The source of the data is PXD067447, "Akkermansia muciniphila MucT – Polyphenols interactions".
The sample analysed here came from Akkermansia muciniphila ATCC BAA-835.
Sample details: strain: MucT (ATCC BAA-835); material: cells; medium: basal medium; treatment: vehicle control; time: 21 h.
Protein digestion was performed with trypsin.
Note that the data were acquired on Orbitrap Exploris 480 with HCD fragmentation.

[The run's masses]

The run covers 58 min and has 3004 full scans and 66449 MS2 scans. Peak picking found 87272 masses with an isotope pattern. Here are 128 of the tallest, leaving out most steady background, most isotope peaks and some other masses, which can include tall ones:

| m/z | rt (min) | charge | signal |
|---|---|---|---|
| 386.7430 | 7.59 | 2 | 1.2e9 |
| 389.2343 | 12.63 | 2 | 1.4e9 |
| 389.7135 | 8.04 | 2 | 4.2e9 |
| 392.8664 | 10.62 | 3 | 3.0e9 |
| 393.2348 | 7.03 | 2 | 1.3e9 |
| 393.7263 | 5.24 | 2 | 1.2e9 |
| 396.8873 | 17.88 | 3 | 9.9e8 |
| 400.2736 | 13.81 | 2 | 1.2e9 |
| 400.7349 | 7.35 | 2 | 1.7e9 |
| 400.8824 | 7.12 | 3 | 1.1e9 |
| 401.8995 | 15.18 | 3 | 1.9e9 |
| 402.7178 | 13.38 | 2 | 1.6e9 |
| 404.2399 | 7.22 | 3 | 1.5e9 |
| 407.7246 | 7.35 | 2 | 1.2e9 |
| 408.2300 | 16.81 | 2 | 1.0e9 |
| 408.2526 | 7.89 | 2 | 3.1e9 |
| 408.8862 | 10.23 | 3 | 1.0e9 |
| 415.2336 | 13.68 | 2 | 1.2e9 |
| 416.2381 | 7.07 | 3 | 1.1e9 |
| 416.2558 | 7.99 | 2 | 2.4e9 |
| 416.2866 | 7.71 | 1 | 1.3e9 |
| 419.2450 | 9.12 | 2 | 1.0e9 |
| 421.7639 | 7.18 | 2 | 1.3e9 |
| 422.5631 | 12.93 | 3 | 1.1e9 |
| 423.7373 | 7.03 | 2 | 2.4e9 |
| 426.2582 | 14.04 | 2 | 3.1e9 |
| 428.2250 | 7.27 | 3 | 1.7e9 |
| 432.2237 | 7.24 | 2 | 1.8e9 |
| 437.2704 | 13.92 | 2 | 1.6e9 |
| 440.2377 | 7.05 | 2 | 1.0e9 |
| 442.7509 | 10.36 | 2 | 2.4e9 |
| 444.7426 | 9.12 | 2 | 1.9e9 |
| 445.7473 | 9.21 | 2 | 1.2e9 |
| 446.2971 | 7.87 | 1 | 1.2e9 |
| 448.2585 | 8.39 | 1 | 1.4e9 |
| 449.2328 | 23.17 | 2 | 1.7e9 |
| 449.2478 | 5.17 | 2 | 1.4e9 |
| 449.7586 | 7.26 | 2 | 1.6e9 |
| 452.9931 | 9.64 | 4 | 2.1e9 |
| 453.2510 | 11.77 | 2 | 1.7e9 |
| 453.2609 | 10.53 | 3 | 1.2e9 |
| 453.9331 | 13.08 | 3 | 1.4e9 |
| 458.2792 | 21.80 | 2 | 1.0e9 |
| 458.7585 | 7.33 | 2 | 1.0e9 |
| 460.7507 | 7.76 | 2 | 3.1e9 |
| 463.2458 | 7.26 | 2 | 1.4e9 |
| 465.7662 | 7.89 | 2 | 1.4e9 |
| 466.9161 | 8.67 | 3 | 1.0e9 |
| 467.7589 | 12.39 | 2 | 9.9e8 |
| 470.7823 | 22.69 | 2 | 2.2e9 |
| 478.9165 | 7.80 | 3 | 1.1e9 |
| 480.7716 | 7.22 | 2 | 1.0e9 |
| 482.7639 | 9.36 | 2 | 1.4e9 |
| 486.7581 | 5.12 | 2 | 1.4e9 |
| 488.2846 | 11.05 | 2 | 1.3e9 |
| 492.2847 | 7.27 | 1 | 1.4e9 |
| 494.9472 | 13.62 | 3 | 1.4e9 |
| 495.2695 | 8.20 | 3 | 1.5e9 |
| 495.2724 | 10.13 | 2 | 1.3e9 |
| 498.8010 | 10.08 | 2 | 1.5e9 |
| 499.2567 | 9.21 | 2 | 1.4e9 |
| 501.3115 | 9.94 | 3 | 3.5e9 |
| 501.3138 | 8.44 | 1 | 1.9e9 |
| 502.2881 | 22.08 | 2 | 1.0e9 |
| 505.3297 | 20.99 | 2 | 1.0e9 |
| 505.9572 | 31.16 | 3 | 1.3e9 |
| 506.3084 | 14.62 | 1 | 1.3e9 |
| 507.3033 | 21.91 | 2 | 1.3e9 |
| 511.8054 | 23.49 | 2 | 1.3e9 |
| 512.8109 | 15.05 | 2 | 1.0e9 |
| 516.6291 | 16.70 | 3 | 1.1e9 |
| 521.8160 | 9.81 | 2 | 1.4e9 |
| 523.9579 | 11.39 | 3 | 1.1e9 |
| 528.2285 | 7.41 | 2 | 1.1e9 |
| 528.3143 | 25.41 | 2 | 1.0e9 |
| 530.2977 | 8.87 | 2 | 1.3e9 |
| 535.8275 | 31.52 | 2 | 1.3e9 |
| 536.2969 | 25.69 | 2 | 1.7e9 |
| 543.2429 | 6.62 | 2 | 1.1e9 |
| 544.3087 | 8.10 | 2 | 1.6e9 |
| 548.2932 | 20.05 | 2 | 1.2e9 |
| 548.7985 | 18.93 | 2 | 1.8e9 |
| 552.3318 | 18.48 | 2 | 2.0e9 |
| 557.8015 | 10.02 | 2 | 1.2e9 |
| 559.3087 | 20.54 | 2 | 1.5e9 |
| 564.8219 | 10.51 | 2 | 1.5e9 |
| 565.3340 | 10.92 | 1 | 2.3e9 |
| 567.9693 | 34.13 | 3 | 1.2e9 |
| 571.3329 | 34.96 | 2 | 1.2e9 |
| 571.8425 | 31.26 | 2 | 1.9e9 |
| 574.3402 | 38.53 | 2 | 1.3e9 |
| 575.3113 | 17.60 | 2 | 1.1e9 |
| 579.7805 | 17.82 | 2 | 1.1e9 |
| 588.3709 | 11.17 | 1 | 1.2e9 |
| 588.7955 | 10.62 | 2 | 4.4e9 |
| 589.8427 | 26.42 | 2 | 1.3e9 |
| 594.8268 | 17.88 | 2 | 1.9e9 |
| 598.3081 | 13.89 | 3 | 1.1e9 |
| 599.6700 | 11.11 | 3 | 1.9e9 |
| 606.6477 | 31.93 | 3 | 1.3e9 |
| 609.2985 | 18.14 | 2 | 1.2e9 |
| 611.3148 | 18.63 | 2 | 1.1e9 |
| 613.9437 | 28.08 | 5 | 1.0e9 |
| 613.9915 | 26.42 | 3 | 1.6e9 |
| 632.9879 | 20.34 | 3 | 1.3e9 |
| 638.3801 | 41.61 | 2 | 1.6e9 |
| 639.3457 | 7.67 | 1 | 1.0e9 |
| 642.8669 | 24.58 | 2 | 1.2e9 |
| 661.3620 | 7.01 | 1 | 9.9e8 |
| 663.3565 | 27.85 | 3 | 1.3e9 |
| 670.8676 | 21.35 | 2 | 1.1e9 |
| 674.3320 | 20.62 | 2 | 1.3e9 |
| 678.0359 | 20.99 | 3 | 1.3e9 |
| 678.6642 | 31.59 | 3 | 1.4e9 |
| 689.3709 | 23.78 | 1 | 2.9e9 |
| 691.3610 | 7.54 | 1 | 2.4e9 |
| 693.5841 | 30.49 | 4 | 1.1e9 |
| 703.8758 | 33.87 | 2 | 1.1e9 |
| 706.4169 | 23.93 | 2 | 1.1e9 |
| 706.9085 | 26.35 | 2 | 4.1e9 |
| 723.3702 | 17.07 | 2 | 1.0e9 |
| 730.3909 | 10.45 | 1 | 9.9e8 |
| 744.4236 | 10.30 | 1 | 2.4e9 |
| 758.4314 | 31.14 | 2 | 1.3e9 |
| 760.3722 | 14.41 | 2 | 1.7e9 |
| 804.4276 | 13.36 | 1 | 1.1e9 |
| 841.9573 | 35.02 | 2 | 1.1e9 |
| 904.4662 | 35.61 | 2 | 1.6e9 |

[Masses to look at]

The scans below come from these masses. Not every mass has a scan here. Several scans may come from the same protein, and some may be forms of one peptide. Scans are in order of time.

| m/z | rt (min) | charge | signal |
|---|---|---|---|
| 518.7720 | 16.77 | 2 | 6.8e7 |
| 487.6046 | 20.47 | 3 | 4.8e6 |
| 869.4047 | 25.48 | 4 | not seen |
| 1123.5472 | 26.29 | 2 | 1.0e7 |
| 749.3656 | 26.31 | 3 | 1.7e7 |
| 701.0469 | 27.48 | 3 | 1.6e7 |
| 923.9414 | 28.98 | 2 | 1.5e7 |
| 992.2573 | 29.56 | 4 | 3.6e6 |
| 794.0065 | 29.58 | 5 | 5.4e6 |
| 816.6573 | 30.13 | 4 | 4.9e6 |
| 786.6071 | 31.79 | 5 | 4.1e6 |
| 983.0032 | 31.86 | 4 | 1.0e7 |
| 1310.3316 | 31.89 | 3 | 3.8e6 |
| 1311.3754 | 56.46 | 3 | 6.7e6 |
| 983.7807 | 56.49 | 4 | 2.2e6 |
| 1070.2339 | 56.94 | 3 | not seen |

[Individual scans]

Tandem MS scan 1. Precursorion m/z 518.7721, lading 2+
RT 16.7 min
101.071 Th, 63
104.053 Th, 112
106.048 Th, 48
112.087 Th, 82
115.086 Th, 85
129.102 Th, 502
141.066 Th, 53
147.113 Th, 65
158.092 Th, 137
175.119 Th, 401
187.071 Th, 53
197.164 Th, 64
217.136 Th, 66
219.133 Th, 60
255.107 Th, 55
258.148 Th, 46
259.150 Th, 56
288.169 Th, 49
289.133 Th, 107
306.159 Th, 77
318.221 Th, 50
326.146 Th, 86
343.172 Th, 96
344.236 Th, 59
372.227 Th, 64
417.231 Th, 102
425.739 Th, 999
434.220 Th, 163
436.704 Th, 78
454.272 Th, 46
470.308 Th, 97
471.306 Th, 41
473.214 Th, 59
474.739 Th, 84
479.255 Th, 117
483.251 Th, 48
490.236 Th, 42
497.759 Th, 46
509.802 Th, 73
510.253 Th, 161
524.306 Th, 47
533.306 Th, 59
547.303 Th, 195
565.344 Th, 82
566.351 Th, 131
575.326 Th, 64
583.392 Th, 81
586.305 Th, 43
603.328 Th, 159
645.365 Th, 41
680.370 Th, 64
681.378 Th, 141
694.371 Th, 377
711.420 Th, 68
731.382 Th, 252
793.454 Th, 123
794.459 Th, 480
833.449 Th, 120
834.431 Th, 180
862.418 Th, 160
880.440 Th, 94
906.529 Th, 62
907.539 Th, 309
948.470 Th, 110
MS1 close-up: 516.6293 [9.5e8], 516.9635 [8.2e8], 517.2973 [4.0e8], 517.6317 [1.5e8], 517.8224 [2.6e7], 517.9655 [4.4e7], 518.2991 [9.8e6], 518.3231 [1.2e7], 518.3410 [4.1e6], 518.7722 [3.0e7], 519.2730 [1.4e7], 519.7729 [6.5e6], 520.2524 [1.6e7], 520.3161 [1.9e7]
Assigned peaks: y1 = 175.119; y2 = 306.159; y3 = 434.220; y4 = 547.303; y5 = 694.371; y6++ = 425.739; y7++ = 483.251; b2 = 187.071; b3 = 343.172; b4 = 490.236; b5 = 603.328; b6 = 731.382; b7 = 862.418; y1-NH3 = 158.092; y2-NH3 = 289.133; y6-NH3 = 833.449; y7-NH3 = 948.470; y7-NH3++ = 474.739; b3-NH3 = 326.146; b4-NH3 = 473.214; a5 = 575.326; a7 = 834.431; precursor-NH3++ = 510.253; immonium Q = 101.071; immonium M = 104.053; immonium R-NH3 = 112.087
Proposed peptide: ADRFIQMR [near certain]
Source protein: Trypsin-like protein serine protease typically periplasmic contain C-terminal PDZ domain-like protein (Amuc_0670, B2UPX2)

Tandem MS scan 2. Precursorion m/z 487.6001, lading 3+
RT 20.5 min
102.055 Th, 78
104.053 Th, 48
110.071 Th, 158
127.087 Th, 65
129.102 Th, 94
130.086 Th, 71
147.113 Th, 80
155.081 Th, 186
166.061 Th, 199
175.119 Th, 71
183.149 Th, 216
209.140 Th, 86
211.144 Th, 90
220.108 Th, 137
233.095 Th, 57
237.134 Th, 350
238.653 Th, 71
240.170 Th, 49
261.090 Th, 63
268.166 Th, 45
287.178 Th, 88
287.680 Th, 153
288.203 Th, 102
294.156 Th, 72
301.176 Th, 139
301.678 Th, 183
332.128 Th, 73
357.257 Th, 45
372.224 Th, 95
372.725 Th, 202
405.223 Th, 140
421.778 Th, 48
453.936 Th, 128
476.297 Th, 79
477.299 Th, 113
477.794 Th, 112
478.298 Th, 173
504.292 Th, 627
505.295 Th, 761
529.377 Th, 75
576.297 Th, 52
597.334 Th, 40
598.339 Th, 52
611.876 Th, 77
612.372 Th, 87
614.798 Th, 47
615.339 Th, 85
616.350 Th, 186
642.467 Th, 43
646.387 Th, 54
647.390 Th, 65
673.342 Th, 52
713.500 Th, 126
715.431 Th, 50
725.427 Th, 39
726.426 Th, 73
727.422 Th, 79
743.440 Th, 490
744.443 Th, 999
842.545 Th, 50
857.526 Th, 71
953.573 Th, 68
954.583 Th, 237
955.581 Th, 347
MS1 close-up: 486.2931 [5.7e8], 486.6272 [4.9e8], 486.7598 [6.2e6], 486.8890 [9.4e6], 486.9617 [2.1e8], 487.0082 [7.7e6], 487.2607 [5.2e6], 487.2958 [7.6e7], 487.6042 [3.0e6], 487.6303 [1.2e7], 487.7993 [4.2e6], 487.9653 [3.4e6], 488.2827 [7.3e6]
Assigned peaks: y1 = 147.113; y5 = 576.297; b6 = 673.342; y1-H2O = 129.102; y1-NH3 = 130.086; immonium E = 102.055; immonium H = 110.071
Proposed peptide: NHPPLNLVEATQK [very likely]
Source protein: Trypsin-like protein serine protease typically periplasmic contain C-terminal PDZ domain-like protein (Amuc_0670, B2UPX2)
Likely also present: VHGPIPLPTRIEK [z=3] - b2 = 237.134; b3 = 294.156; b5 = 504.292; y5 = 646.387; y6 = 743.440; y8 = 953.573

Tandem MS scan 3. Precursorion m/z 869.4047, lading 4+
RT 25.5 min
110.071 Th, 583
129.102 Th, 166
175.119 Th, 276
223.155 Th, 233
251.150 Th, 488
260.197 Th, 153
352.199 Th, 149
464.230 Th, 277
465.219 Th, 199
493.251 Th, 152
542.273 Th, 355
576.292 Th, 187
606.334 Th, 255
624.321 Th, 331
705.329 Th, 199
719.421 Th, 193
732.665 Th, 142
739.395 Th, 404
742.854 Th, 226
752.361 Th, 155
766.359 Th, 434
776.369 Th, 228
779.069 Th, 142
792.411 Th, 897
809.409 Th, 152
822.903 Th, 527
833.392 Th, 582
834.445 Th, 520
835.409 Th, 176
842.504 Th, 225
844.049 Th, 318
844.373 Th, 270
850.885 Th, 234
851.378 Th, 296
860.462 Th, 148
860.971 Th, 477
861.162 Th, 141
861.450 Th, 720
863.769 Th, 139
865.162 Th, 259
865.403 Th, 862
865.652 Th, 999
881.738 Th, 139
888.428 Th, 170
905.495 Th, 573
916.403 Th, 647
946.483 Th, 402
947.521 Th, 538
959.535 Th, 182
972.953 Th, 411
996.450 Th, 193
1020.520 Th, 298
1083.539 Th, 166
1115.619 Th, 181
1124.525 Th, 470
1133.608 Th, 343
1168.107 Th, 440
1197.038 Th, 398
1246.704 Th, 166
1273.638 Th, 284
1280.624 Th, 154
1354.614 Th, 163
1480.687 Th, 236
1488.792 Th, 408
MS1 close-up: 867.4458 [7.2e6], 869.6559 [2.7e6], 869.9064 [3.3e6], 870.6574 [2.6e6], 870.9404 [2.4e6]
Assigned peaks: no assignments
Proposed peptide: none found

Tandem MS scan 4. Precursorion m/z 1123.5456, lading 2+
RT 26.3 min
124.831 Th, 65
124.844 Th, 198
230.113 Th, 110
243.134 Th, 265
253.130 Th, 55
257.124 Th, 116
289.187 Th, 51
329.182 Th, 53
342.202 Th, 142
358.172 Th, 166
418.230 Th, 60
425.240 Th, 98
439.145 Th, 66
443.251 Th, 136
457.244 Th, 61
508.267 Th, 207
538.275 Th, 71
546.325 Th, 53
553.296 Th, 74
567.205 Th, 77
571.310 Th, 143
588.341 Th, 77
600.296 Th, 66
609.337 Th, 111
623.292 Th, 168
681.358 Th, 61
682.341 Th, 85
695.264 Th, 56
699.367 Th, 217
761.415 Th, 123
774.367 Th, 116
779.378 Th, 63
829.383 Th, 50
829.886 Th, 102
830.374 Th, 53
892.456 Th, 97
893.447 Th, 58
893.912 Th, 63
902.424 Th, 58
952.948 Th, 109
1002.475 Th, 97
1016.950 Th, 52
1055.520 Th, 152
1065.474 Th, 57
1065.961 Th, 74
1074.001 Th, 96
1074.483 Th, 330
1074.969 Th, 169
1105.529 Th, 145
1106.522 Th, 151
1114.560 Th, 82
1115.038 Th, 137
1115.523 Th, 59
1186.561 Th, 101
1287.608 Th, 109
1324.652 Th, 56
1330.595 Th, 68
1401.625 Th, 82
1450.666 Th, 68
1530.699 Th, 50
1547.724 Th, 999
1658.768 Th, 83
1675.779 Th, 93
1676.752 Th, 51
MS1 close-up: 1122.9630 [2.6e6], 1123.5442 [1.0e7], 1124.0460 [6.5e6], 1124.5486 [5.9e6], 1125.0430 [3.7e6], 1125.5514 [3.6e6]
Assigned peaks: y3 = 289.187; y4 = 418.230; y5 = 546.325; y7 = 761.415; y8 = 892.456; y9 = 1055.520; y10 = 1186.561; y11 = 1287.608; y12 = 1450.666; y13 = 1547.724; y13++ = 774.367; y14 = 1675.779; y15++ = 902.424; y16++ = 952.948; y17++ = 1002.475; b2 = 243.134; b3 = 342.202; b4 = 443.251; b5 = 571.310; b6 = 699.367; y13-NH3 = 1530.699; y14-NH3 = 1658.768; y14-H2O++ = 829.383; y14-NH3++ = 829.886; y15-NH3++ = 893.912; b4-H2O = 425.240; b5-H2O = 553.296; b6-H2O = 681.358; b6-NH3 = 682.341; precursor-NH3++ = 1115.038; internal TQ = 230.113; internal QQ = 257.124; internal VTQ = 329.182; internal TQQ = 358.172; internal VTQQ = 457.244
Proposed peptide: IEVTQQPYTMYMSQKEAAK [near certain]
Source protein: Trypsin-like protein serine protease typically periplasmic contain C-terminal PDZ domain-like protein (Amuc_0670, B2UPX2)

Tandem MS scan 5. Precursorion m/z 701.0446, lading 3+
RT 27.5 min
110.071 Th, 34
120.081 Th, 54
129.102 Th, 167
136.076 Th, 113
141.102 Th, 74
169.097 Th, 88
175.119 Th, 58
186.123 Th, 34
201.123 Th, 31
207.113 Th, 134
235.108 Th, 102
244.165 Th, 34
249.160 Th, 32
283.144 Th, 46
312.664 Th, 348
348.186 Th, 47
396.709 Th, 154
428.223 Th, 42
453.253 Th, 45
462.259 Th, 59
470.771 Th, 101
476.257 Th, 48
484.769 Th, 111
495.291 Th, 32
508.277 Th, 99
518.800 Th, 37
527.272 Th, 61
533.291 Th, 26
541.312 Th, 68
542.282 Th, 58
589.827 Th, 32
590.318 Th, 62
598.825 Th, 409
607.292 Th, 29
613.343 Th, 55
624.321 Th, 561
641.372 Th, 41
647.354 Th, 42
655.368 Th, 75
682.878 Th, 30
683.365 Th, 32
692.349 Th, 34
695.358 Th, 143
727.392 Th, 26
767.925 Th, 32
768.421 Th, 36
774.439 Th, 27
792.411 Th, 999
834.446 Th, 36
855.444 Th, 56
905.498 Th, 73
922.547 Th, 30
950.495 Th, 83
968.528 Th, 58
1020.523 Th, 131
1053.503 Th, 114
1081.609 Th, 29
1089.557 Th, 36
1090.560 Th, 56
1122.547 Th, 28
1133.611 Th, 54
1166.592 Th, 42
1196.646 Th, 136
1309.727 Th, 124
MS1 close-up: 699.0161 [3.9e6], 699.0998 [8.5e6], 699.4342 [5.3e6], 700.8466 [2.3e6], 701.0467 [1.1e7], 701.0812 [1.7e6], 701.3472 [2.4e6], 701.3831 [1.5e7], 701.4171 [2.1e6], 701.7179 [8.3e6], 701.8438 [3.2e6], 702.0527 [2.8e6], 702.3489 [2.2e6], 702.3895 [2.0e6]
Assigned peaks: y1 = 175.119; y3++ = 207.113; y5 = 527.272; y6 = 624.321; y6++ = 312.664; y7 = 695.358; y7++ = 348.186; y8 = 792.411; y8++ = 396.709; y9 = 905.498; y9++ = 453.253; y10 = 1020.523; y11 = 1133.611; b2 = 235.108; b5 = 613.343; b6 = 727.392; b7 = 855.444; b7++ = 428.223; b8 = 968.528; b8++ = 484.769; b9 = 1081.609; b9++ = 541.312; b10 = 1196.646; b10++ = 598.825; b11 = 1309.727; b11++ = 655.368; y6-NH3 = 607.292; b8-NH3++ = 476.257; b10-H2O++ = 589.827; b10-NH3++ = 590.318; internal PA-CO = 141.102; internal PA = 169.097; immonium H = 110.071; immonium F = 120.081
Proposed peptide: SFKHLNQLLDLPAPGGTHR [very likely]
Source protein: Trypsin-like protein serine protease typically periplasmic contain C-terminal PDZ domain-like protein (Amuc_0670, B2UPX2)
Likely also present: AYLCGGGASLPYTK [z=2] - y4 = 508.277; y10 = 950.495; y11 = 1053.503; y12 = 1166.592

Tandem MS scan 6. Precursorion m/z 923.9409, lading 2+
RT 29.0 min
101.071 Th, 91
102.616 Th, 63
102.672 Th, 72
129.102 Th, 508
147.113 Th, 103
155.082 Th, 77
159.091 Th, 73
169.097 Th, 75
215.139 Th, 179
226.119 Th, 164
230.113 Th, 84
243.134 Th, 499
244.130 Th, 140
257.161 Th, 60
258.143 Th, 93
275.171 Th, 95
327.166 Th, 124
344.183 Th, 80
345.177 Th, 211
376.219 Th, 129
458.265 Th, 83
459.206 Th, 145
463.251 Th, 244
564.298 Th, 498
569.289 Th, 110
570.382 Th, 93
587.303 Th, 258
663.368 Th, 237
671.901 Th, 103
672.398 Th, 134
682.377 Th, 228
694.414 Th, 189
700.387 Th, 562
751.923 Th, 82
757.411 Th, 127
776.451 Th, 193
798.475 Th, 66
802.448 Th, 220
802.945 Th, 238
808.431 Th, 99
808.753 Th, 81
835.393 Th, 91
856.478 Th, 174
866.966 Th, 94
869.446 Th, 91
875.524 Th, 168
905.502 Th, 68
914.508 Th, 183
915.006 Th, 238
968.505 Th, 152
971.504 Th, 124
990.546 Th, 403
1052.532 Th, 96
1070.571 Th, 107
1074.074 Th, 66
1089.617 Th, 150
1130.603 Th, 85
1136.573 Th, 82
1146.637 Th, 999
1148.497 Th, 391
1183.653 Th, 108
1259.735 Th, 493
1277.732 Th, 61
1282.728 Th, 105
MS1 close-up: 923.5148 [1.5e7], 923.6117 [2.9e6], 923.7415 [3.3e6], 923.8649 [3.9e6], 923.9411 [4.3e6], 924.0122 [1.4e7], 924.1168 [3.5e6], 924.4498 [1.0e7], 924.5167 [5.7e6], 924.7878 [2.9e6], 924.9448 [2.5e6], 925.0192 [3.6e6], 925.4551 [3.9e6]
Compared with scan 4, this peptide measures about 399.21 Da lighter. The peaks in common include that scan's b2. Shifted by that mass: that scan's y5 to 147.113 (y1 here), y13 to 1148.497 (y9 here).
Assigned peaks: y1 = 147.113; y2 = 275.171; y9 = 1148.497; b2 = 243.134; y1-H2O = 129.102; y2-H2O = 257.161; y2-NH3 = 258.143; y3-NH3 = 345.177; a2 = 215.139; immonium Q = 101.071
Proposed peptide: IEVTQQPYTMYMSQK [very likely]
Source protein: Trypsin-like protein serine protease typically periplasmic contain C-terminal PDZ domain-like protein (Amuc_0670, B2UPX2)
Likely also present: IETDKLGVDVLVTSTQK [z=2] - b3 = 344.183; y3 = 376.219; b4 = 459.206; y4 = 463.251; y5 = 564.298; b5 = 587.303; y6 = 663.368; b6 = 700.387; b7 = 757.411; y7 = 776.451; b8 = 856.478; y8 = 875.524; b9 = 971.504; y9 = 990.546; b10 = 1070.571; y10 = 1089.617; y11 = 1146.637; b11 = 1183.653; b12 = 1282.728

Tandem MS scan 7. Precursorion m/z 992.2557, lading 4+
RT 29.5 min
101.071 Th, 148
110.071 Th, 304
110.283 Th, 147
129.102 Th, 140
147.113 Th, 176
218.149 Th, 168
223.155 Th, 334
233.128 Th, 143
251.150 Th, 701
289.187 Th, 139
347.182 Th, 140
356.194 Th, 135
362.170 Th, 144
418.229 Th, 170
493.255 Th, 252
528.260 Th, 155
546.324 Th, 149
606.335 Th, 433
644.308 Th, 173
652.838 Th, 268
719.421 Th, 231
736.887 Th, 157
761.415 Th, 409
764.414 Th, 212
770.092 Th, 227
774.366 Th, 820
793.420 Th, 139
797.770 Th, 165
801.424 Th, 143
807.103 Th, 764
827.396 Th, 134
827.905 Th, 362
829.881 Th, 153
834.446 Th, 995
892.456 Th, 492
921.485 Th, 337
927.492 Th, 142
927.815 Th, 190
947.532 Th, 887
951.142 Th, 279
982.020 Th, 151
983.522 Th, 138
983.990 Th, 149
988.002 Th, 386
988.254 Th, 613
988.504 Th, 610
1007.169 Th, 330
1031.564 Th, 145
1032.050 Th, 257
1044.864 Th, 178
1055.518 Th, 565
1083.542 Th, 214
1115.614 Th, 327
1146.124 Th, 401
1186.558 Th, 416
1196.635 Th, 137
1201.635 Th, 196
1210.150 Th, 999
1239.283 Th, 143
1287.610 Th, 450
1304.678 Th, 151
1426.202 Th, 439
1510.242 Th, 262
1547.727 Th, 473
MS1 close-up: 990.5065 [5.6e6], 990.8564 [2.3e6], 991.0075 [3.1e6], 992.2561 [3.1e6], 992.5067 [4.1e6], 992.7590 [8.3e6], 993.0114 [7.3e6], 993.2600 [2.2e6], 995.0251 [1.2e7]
Compared with scan 4, the neutral mass is about 1719.92 Da heavier. The peaks in common include scan 4's y5, y7, y8, y9, y10, y11, y13 and y13++.
Assigned peaks: y1 = 147.113; y2 = 218.149; y3 = 289.187; y4 = 418.229; y5 = 546.324; y7 = 761.415; y8 = 892.456; y9 = 1055.518; y9++ = 528.260; y10 = 1186.558; y11 = 1287.610; y11++ = 644.308; y13 = 1547.727; y13++ = 774.366; y25++ = 1426.202; y25+++ = 951.142; y27++ = 1510.242; y27+++ = 1007.169; y28+++ = 1044.864; y33+++ = 1239.283; b2 = 251.150; b4 = 493.255; b5 = 606.335; b6 = 719.421; b7 = 834.446; b8 = 947.532; b10 = 1115.614; b18++ = 982.020; b19++ = 1031.564; b21++ = 1146.124; b21+++ = 764.414; b22++ = 1210.150; b22+++ = 807.103; b25+++ = 927.492; y1-H2O = 129.102; y14-NH3++ = 829.881; b3-H2O = 347.182; b22-NH3++ = 1201.635; a2 = 223.155; precursor-NH3++++ = 988.002; internal LNQ = 356.194; internal PYT = 362.170; immonium Q = 101.071; immonium H = 110.071; precursor-NH3++++ isotope = 988.254; precursor-NH3++++ 2nd isotope = 988.504
Proposed peptide: HLNQLLDLPAPGGTHRIEVTQQPYTMYMSQKEAAK [near certain]
Source protein: Trypsin-like protein serine protease typically periplasmic contain C-terminal PDZ domain-like protein (Amuc_0670, B2UPX2)

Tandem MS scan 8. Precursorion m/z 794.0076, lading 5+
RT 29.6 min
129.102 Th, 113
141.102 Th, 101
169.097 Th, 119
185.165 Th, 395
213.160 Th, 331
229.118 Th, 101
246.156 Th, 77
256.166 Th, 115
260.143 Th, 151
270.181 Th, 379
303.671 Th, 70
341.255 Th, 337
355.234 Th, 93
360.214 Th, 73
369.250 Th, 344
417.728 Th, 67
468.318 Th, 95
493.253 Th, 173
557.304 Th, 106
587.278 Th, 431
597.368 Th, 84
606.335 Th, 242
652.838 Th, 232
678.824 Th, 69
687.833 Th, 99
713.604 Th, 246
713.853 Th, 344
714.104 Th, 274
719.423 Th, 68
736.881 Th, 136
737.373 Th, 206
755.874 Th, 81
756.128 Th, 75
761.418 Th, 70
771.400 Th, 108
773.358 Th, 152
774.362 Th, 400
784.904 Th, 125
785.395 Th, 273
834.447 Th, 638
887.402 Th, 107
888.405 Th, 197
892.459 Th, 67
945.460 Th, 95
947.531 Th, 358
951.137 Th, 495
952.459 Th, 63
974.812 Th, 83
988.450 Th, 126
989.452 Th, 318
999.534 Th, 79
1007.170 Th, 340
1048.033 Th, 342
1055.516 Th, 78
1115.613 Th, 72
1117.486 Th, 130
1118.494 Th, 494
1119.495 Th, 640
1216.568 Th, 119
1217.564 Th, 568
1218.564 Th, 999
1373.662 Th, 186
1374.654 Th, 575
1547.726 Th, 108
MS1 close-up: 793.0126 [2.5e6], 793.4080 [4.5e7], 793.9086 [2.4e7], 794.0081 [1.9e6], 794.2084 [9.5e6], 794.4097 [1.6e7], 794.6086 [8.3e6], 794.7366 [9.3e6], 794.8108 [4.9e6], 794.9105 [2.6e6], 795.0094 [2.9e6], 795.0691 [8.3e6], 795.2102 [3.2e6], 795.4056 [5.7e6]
The same neutral mass as scan 7, at another charge and at about the same time. Recurring here: that scan's b10, y7, y8, y9, y13, y13++, y25+++ and y27+++.
Assigned peaks: y7 = 761.418; y8 = 892.459; y9 = 1055.516; y13 = 1547.726; y13++ = 774.362; y25+++ = 951.137; y26+++ = 974.812; y27+++ = 1007.170; b4 = 493.253; b5 = 606.335; b5++ = 303.671; b6 = 719.423; b6++ = 360.214; b7 = 834.447; b7++ = 417.728; b8 = 947.531; b10 = 1115.613; y1-H2O = 129.102; internal QLL = 355.234
Proposed peptide: HLNQLLDLPAPGGTHRIEVTQQPYTMYMSQKEAAK [very likely]
Source protein: Trypsin-like protein serine protease typically periplasmic contain C-terminal PDZ domain-like protein (Amuc_0670, B2UPX2)
Likely also present: IVGVVETNWPDEAR [z=2] - b2 = 213.160; y2 = 246.156; b3 = 270.181; b4 = 369.250; b5 = 468.318; y5 = 587.278; y6 = 773.358; y7 = 887.402; y8 = 988.450; y9 = 1117.486

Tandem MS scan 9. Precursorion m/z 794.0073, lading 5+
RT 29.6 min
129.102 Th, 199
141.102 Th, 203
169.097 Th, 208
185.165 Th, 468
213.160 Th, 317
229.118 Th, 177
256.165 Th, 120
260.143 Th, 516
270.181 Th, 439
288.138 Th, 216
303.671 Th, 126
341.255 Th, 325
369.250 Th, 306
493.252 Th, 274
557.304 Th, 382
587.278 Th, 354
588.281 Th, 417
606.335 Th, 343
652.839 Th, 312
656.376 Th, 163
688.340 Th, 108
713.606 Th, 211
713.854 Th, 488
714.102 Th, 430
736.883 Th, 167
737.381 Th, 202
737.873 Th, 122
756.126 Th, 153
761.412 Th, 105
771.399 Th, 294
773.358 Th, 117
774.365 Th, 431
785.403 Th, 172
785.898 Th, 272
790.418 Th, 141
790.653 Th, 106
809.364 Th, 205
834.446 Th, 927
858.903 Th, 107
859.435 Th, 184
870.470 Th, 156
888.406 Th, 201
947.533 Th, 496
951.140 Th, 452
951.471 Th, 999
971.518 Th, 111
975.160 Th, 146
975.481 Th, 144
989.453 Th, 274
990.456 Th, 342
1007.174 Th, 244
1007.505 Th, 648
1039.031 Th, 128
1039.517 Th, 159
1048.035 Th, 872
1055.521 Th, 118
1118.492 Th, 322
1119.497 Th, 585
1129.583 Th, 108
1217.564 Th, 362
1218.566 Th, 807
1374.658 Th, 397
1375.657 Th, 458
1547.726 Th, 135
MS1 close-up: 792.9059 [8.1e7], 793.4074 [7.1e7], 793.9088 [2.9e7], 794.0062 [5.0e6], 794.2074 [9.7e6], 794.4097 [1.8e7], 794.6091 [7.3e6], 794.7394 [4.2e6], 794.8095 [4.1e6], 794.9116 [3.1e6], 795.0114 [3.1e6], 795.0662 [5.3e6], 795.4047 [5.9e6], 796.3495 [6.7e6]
Same precursor as scan 8 and at about the same time. Shared peaks include that scan's b7, b8, y7, y9, y13, y13++, y25+++ and y27+++.
Assigned peaks: y7 = 761.412; y9 = 1055.521; y13 = 1547.726; y13++ = 774.365; y25+++ = 951.140; y27+++ = 1007.174; b4 = 493.252; b5 = 606.335; b5++ = 303.671; b7 = 834.446; b8 = 947.533; y1-H2O = 129.102; y6-H2O = 656.376; y25+++ isotope = 951.471; y27+++ isotope = 1007.505
Proposed peptide: HLNQLLDLPAPGGTHRIEVTQQPYTMYMSQKEAAK [toss-up]
Source protein: Trypsin-like protein serine protease typically periplasmic contain C-terminal PDZ domain-like protein (Amuc_0670, B2UPX2), if the peptide is right
Likely also present: IVGVVETNWPDEAR [z=2] - b2 = 213.160; b3 = 270.181; b4 = 369.250; y5 = 587.278; y6 = 773.358

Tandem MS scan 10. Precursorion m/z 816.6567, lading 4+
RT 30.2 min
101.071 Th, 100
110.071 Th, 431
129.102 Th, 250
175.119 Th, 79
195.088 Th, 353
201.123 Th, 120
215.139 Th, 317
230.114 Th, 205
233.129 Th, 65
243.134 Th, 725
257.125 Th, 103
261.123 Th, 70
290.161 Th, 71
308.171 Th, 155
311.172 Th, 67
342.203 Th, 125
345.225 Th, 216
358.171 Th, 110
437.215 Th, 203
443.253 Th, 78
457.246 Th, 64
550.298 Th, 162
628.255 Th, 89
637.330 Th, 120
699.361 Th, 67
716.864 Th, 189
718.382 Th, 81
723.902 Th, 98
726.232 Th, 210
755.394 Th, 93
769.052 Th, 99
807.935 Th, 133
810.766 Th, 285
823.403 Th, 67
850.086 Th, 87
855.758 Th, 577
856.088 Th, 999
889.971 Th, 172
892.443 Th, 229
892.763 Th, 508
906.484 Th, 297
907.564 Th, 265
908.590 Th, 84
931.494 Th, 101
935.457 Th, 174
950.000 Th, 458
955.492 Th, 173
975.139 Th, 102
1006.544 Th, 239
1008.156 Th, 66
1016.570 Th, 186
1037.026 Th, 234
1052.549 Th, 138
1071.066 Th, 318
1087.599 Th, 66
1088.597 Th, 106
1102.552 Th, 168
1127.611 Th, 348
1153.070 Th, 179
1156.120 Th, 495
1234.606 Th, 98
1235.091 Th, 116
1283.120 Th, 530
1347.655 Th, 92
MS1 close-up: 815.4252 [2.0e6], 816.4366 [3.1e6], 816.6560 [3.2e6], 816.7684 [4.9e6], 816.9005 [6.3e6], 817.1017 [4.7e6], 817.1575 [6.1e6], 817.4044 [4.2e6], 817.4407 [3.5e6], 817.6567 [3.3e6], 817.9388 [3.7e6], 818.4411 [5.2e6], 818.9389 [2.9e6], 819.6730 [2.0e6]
Compared with scan 4, the neutral mass is about 1017.52 Da heavier. Shared peaks include that scan's b2, b3, b4 and b6. Shifted by that mass, divided by the ion's charge: scan 4's y13++ to 1283.120 (y21++ here).
Assigned peaks: y1 = 175.119; y12++ = 718.382; y15++ = 889.971; y16++ = 955.492; y16+++ = 637.330; y17++ = 1037.026; y18++ = 1102.552; y19++ = 1153.070; y19+++ = 769.052; y20++ = 1234.606; y20+++ = 823.403; y21++ = 1283.120; y21+++ = 855.758; b2 = 243.134; b3 = 342.203; b4 = 443.253; b6 = 699.361; a2 = 215.139; internal TQQ = 358.171; immonium Q = 101.071; y21+++ isotope = 856.088
Proposed peptide: IEVTQQPYTMYMSQKEAAKADRFIQMR [very likely]
Source protein: Trypsin-like protein serine protease typically periplasmic contain C-terminal PDZ domain-like protein (Amuc_0670, B2UPX2)

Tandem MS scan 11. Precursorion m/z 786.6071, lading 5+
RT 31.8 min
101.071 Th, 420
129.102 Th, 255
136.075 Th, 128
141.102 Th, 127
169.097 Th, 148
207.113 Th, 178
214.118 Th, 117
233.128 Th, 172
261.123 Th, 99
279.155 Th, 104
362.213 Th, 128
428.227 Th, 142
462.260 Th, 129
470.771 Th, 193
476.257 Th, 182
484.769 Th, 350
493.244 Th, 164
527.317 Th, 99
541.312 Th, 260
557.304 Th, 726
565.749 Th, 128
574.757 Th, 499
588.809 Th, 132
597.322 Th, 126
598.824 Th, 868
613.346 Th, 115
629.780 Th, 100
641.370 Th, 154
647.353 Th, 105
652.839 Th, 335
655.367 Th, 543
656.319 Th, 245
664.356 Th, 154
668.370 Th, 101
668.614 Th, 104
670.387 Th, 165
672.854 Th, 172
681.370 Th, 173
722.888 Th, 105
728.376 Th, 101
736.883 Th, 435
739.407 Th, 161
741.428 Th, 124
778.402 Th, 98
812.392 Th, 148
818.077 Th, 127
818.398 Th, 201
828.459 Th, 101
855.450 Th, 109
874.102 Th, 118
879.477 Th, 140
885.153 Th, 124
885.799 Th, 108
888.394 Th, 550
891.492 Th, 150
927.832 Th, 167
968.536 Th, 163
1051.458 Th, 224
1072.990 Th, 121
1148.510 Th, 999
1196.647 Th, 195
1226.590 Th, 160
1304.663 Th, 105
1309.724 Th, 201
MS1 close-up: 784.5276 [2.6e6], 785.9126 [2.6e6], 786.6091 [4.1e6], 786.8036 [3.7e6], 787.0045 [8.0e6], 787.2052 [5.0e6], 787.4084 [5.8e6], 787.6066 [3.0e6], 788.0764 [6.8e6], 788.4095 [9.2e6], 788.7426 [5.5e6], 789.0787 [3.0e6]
Against scan 5, this peptide measures about 1827.89 Da heavier. Recurring here: that scan's b7++, b8, b8++, b9++, b10, b10++, b11 and b11++. Shifted by that mass, divided by the ion's charge: that scan's y6++ to 1226.590 (y21++ here).
Assigned peaks: y4 = 493.244; y7 = 888.394; y8 = 1051.458; y9 = 1148.510; y9++ = 574.757; y21++ = 1226.590; y23+++ = 874.102; b5 = 613.346; b7 = 855.450; b7++ = 428.227; b8 = 968.536; b8++ = 484.769; b9++ = 541.312; b10 = 1196.647; b10++ = 598.824; b11 = 1309.724; b11++ = 655.367; b13++ = 739.407; b17+++ = 597.322; b24+++ = 885.153; b25+++ = 927.832; y1-H2O = 129.102; y9-H2O++ = 565.749; y10-H2O++ = 629.780; b8-NH3++ = 476.257; a2 = 207.113; internal PA-CO = 141.102; internal PA = 169.097; internal PY-CO = 233.128; internal PY = 261.123; immonium Q = 101.071; immonium Y = 136.075
Proposed peptide: SFKHLNQLLDLPAPGGTHRIEVTQQPYTMYMSQK [very likely]
Source protein: Trypsin-like protein serine protease typically periplasmic contain C-terminal PDZ domain-like protein (Amuc_0670, B2UPX2)

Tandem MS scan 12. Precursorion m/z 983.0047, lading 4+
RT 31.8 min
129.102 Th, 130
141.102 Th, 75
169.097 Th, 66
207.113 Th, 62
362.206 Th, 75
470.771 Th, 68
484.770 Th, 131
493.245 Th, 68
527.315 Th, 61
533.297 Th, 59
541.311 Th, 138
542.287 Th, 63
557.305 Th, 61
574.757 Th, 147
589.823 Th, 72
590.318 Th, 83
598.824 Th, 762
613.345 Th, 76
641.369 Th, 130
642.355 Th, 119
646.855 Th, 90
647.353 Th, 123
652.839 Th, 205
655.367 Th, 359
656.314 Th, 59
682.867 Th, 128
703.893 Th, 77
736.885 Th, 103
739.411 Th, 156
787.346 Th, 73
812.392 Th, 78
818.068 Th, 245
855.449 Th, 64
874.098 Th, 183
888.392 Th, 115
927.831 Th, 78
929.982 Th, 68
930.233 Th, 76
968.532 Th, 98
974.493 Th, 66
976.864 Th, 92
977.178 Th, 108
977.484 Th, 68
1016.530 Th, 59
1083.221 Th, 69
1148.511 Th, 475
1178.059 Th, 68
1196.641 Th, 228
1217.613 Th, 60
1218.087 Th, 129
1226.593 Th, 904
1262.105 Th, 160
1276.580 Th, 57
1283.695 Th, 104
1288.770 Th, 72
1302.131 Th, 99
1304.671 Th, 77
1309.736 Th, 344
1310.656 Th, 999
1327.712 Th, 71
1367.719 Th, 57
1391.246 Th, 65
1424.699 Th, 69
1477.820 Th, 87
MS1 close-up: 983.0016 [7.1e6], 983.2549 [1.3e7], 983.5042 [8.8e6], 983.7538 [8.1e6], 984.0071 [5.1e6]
The same neutral mass as scan 11, at another charge and at about the same time. The peaks in common include that scan's b13++, b25+++, y4, y7, y9, y9++, y21++ and y23+++.
Assigned peaks: y3 = 362.206; y4 = 493.245; y5 = 656.314; y6 = 787.346; y7 = 888.392; y9 = 1148.511; y9++ = 574.757; y10 = 1276.580; y20++ = 1178.059; y21++ = 1226.593; y21+++ = 818.068; y22++ = 1262.105; y23+++ = 874.098; y25++ = 1424.699; b5 = 613.345; b7 = 855.449; b8 = 968.532; b8++ = 484.770; b9++ = 541.311; b10 = 1196.641; b10++ = 598.824; b11 = 1309.736; b11++ = 655.367; b12++ = 703.893; b13 = 1477.820; b13++ = 739.411; b25++ = 1391.246; b25+++ = 927.831; y1-H2O = 129.102; y21-NH3++ = 1218.087; y23-NH3++ = 1302.131; b10-H2O++ = 589.823; b10-NH3++ = 590.318; b11-NH3++ = 646.855; a2 = 207.113; internal PA-CO = 141.102; internal PA = 169.097; b11-NH3++ isotope = 647.353
Proposed peptide: SFKHLNQLLDLPAPGGTHRIEVTQQPYTMYMSQK [very likely]
Source protein: Trypsin-like protein serine protease typically periplasmic contain C-terminal PDZ domain-like protein (Amuc_0670, B2UPX2)

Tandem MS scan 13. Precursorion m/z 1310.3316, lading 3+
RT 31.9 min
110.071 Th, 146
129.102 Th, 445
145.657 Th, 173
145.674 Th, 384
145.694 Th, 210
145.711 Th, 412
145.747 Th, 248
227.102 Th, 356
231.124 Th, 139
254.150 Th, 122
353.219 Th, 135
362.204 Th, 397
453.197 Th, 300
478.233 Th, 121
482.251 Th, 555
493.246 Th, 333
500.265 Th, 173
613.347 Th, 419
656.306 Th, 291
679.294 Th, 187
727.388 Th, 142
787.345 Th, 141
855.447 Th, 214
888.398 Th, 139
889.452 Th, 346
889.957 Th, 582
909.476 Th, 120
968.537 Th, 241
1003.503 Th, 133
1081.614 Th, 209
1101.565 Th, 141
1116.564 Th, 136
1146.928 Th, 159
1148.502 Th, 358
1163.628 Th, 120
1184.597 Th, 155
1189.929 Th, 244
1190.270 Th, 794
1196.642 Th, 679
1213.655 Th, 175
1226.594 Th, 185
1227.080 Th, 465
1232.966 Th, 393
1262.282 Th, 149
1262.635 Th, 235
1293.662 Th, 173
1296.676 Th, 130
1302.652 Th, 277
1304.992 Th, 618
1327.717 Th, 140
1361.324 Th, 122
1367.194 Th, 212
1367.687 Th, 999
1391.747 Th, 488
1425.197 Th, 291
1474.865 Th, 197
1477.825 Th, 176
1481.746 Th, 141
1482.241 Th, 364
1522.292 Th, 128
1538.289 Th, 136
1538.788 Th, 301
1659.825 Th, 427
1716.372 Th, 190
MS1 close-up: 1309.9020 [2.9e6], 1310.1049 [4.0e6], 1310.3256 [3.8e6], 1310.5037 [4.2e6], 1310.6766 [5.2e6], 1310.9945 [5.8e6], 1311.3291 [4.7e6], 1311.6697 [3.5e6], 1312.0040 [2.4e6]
Same neutral mass as scan 12, in a different charge state and at about the same time. The peaks in common include that scan's b13, y3, y4, y5, y6, y7, y9 and y21++.
Assigned peaks: y3 = 362.204; y4 = 493.246; y5 = 656.306; y6 = 787.345; y7 = 888.398; y9 = 1148.502; y21++ = 1226.594; y24++ = 1367.194; b4 = 500.265; b5 = 613.347; b6 = 727.388; b7 = 855.447; b8 = 968.537; b9 = 1081.614; b10 = 1196.642; b13 = 1477.825; y1-H2O = 129.102; b4-H2O = 482.251; immonium H = 110.071
Proposed peptide: SFKHLNQLLDLPAPGGTHRIEVTQQPYTMYMSQK [very likely]
Source protein: Trypsin-like protein serine protease typically periplasmic contain C-terminal PDZ domain-like protein (Amuc_0670, B2UPX2)

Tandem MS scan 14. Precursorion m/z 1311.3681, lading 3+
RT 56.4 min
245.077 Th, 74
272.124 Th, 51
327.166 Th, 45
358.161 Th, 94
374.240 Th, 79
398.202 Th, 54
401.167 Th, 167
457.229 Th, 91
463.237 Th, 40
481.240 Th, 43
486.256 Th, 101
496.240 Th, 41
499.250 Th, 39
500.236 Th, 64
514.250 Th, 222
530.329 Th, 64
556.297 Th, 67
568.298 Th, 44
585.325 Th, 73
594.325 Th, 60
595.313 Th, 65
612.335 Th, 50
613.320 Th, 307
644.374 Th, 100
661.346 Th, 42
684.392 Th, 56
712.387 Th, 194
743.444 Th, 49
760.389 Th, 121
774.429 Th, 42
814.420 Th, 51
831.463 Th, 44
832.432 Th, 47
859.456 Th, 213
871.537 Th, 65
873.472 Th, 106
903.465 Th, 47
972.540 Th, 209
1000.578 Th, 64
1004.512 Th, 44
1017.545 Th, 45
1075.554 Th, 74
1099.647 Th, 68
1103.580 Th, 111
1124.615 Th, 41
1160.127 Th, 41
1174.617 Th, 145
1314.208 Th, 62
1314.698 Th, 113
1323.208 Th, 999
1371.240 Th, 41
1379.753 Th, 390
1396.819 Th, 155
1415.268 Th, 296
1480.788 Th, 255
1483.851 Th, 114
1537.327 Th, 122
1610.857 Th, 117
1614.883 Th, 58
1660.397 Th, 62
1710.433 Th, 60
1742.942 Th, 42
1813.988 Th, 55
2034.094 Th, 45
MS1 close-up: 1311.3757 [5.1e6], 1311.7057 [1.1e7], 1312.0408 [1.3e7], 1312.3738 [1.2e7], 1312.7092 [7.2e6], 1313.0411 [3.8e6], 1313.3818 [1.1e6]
Assigned peaks: y3 = 374.240; y5 = 530.329; y6 = 644.374; y7 = 743.444; y8 = 871.537; y9 = 1000.578; y10 = 1099.647; y13 = 1396.819; y14 = 1483.851; y15 = 1614.883; y16 = 1742.942; y17 = 1813.988; y19++ = 1017.545; y21++ = 1124.615; y22++ = 1160.127; y25++ = 1323.208; y26++ = 1379.753; y27++ = 1415.268; y28++ = 1480.788; y29++ = 1537.327; y30++ = 1610.857; y31++ = 1660.397; b3 = 272.124; b4 = 401.167; b5 = 514.250; b6 = 613.320; b7 = 712.387; b8 = 859.456; b9 = 972.540; b10 = 1103.580; b11 = 1174.617; y25-H2O++ = 1314.208; y25-NH3++ = 1314.698; y26-NH3++ = 1371.240; b5-H2O = 496.240; b6-H2O = 595.313; a5 = 486.256; a6 = 585.325; a7 = 684.392; a8 = 831.463; internal DE = 245.077; internal PTQ = 327.166; internal DEI = 358.161; internal PTQA = 398.202; internal VDEI = 457.229; internal FLMA = 463.237; internal PTQAT = 499.250; internal PTQATL = 612.335
Proposed peptide: GVDEIVVFLMALPTQATLGYAQMSPSIVEKVNGVQVK [near certain]
Source protein: Trypsin-like protein serine protease typically periplasmic contain C-terminal PDZ domain-like protein (Amuc_0670, B2UPX2)

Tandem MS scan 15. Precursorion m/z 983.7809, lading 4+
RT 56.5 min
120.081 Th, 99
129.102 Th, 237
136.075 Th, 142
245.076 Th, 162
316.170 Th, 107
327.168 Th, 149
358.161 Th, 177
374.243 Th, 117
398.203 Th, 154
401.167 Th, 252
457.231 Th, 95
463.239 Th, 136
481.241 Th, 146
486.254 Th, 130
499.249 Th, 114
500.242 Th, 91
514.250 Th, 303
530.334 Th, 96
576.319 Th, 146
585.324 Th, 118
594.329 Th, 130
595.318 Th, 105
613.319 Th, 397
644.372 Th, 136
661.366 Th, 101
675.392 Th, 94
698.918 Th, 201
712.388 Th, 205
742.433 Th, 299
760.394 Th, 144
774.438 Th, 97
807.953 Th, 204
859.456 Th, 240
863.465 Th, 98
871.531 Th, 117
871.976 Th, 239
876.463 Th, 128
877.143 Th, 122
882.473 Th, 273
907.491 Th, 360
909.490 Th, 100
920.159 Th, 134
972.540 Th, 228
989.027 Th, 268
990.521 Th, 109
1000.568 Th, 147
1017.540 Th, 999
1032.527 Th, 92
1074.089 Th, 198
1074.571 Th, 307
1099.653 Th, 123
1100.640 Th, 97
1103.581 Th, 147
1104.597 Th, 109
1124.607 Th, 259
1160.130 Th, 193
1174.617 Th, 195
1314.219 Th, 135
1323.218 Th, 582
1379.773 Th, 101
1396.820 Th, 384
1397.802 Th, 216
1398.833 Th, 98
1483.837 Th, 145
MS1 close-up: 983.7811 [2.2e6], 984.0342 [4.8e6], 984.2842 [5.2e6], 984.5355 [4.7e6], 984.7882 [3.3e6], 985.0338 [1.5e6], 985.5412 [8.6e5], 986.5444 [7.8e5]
Same neutral mass as scan 14, at another charge and at about the same time. Shared peaks include that scan's y9, y10, y13, y14, y19++, y21++, y22++ and y25++.
Assigned peaks: y3 = 374.243; y5 = 530.334; y6 = 644.372; y8 = 871.531; y9 = 1000.568; y10 = 1099.653; y13 = 1396.820; y13++ = 698.918; y14 = 1483.837; y14++ = 742.433; y15++ = 807.953; y16++ = 871.976; y17++ = 907.491; y18++ = 989.027; y19++ = 1017.540; y20++ = 1074.089; y21++ = 1124.607; y22++ = 1160.130; y25++ = 1323.218; y25+++ = 882.473; y26+++ = 920.159; b4 = 401.167; b5 = 514.250; b6 = 613.319; b7 = 712.388; b8 = 859.456; b9 = 972.540; b10 = 1103.581; b11 = 1174.617; y13-NH3 = 1379.773; y16-NH3++ = 863.465; b6-H2O = 595.318; a2 = 129.102; a5 = 486.254; a6 = 585.324; internal DE = 245.076; internal LMA = 316.170; internal PTQ = 327.168; internal DEI = 358.161; internal PTQA = 398.203; internal VDEI = 457.231; internal FLMA = 463.239; internal PTQAT = 499.249; immonium F = 120.081; immonium Y = 136.075
Proposed peptide: GVDEIVVFLMALPTQATLGYAQMSPSIVEKVNGVQVK [near certain]
Source protein: Trypsin-like protein serine protease typically periplasmic contain C-terminal PDZ domain-like protein (Amuc_0670, B2UPX2)

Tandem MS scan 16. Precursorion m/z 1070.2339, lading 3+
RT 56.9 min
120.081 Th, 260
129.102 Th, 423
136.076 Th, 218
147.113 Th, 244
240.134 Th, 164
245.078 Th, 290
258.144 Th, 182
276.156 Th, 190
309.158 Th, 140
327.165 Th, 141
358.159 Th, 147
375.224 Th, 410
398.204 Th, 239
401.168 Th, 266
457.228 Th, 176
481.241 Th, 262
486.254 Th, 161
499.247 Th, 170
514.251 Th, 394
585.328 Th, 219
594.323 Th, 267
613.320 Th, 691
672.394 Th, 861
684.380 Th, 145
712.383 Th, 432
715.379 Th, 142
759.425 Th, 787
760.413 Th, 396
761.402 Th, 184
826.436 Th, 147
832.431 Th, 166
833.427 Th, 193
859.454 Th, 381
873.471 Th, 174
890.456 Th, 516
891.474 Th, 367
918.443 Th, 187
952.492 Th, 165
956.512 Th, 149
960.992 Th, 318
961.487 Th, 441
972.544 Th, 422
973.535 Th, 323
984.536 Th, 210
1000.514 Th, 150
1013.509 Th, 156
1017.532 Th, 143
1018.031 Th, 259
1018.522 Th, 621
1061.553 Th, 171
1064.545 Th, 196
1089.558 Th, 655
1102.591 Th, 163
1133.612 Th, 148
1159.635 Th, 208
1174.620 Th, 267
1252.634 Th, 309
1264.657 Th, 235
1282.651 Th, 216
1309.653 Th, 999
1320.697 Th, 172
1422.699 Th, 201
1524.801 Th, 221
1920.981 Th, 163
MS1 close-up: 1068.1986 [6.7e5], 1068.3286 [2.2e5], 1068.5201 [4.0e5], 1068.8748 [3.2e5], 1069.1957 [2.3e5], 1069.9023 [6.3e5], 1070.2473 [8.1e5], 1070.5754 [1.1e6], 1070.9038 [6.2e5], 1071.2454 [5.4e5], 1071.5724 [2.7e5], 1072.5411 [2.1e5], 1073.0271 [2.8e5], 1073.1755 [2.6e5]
Assigned peaks: y1 = 147.113; y2 = 276.156; y3 = 375.224; y6 = 672.394; y7 = 759.425; y8 = 890.456; y9 = 1018.522; y10 = 1089.558; y11 = 1252.634; y12 = 1309.653; y18 = 1920.981; y18++ = 960.992; y19++ = 1017.532; b4 = 401.168; b5 = 514.251; b6 = 613.320; b7 = 712.383; b8 = 859.454; b9 = 972.544; b11 = 1174.620; y2-H2O = 258.144; y9-H2O = 1000.514; a2 = 129.102; a5 = 486.254; a6 = 585.328; internal DE = 245.078; internal PTQ-H2O = 309.158; internal PTQ = 327.165; internal DEI = 358.159; internal PTQA = 398.204; internal VDEI = 457.228; immonium F = 120.081; immonium Y = 136.076; y18++ isotope = 961.487; y19++ isotope = 1018.031
Proposed peptide: GVDEIVVFLMALPTQATLGYAQMSPSIVEK selected as M+1 [near certain]
Source protein: Trypsin-like protein serine protease typically periplasmic contain C-terminal PDZ domain-like protein (Amuc_0670, B2UPX2)

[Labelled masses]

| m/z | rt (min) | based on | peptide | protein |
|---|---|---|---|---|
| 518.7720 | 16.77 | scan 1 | ADRFIQMR | Trypsin-like protein serine protease typically periplasmic contain C-terminal PDZ domain-like protein (B2UPX2) |
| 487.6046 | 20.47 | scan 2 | NHPPLNLVEATQK | Trypsin-like protein serine protease typically periplasmic contain C-terminal PDZ domain-like protein (B2UPX2) |
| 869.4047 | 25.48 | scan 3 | unknown | - |
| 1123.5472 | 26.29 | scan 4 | IEVTQQPYTMYMSQKEAAK | Trypsin-like protein serine protease typically periplasmic contain C-terminal PDZ domain-like protein (B2UPX2) |
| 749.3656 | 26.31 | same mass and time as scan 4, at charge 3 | IEVTQQPYTMYMSQKEAAK | Trypsin-like protein serine protease typically periplasmic contain C-terminal PDZ domain-like protein (B2UPX2) |
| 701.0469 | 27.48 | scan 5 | SFKHLNQLLDLPAPGGTHR | Trypsin-like protein serine protease typically periplasmic contain C-terminal PDZ domain-like protein (B2UPX2) |
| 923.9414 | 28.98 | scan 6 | IEVTQQPYTMYMSQK | Trypsin-like protein serine protease typically periplasmic contain C-terminal PDZ domain-like protein (B2UPX2) |
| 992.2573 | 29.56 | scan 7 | HLNQLLDLPAPGGTHRIEVTQQPYTMYMSQKEAAK | Trypsin-like protein serine protease typically periplasmic contain C-terminal PDZ domain-like protein (B2UPX2) |
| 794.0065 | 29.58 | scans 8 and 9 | HLNQLLDLPAPGGTHRIEVTQQPYTMYMSQKEAAK | Trypsin-like protein serine protease typically periplasmic contain C-terminal PDZ domain-like protein (B2UPX2) |
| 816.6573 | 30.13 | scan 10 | IEVTQQPYTMYMSQKEAAKADRFIQMR | Trypsin-like protein serine protease typically periplasmic contain C-terminal PDZ domain-like protein (B2UPX2) |
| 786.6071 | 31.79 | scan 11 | SFKHLNQLLDLPAPGGTHRIEVTQQPYTMYMSQK | Trypsin-like protein serine protease typically periplasmic contain C-terminal PDZ domain-like protein (B2UPX2) |
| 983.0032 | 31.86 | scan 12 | SFKHLNQLLDLPAPGGTHRIEVTQQPYTMYMSQK | Trypsin-like protein serine protease typically periplasmic contain C-terminal PDZ domain-like protein (B2UPX2) |
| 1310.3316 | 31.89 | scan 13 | SFKHLNQLLDLPAPGGTHRIEVTQQPYTMYMSQK | Trypsin-like protein serine protease typically periplasmic contain C-terminal PDZ domain-like protein (B2UPX2) |
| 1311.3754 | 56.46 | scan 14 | GVDEIVVFLMALPTQATLGYAQMSPSIVEKVNGVQVK | Trypsin-like protein serine protease typically periplasmic contain C-terminal PDZ domain-like protein (B2UPX2) |
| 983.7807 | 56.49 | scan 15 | GVDEIVVFLMALPTQATLGYAQMSPSIVEKVNGVQVK | Trypsin-like protein serine protease typically periplasmic contain C-terminal PDZ domain-like protein (B2UPX2) |
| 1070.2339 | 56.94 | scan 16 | GVDEIVVFLMALPTQATLGYAQMSPSIVEK selected as M+1 | Trypsin-like protein serine protease typically periplasmic contain C-terminal PDZ domain-like protein (B2UPX2) |

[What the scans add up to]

- Scans 1, 2, 4, 5, 6, 7, 8, 10, 11, 12, 13, 14, 15 and 16: 10 peptides of Trypsin-like protein serine protease typically periplasmic contain C-terminal PDZ domain-like protein (Amuc_0670, B2UPX2). These scans cover residues 416-428 and 436-518 of its 526 residues. Scan 9 may belong here too.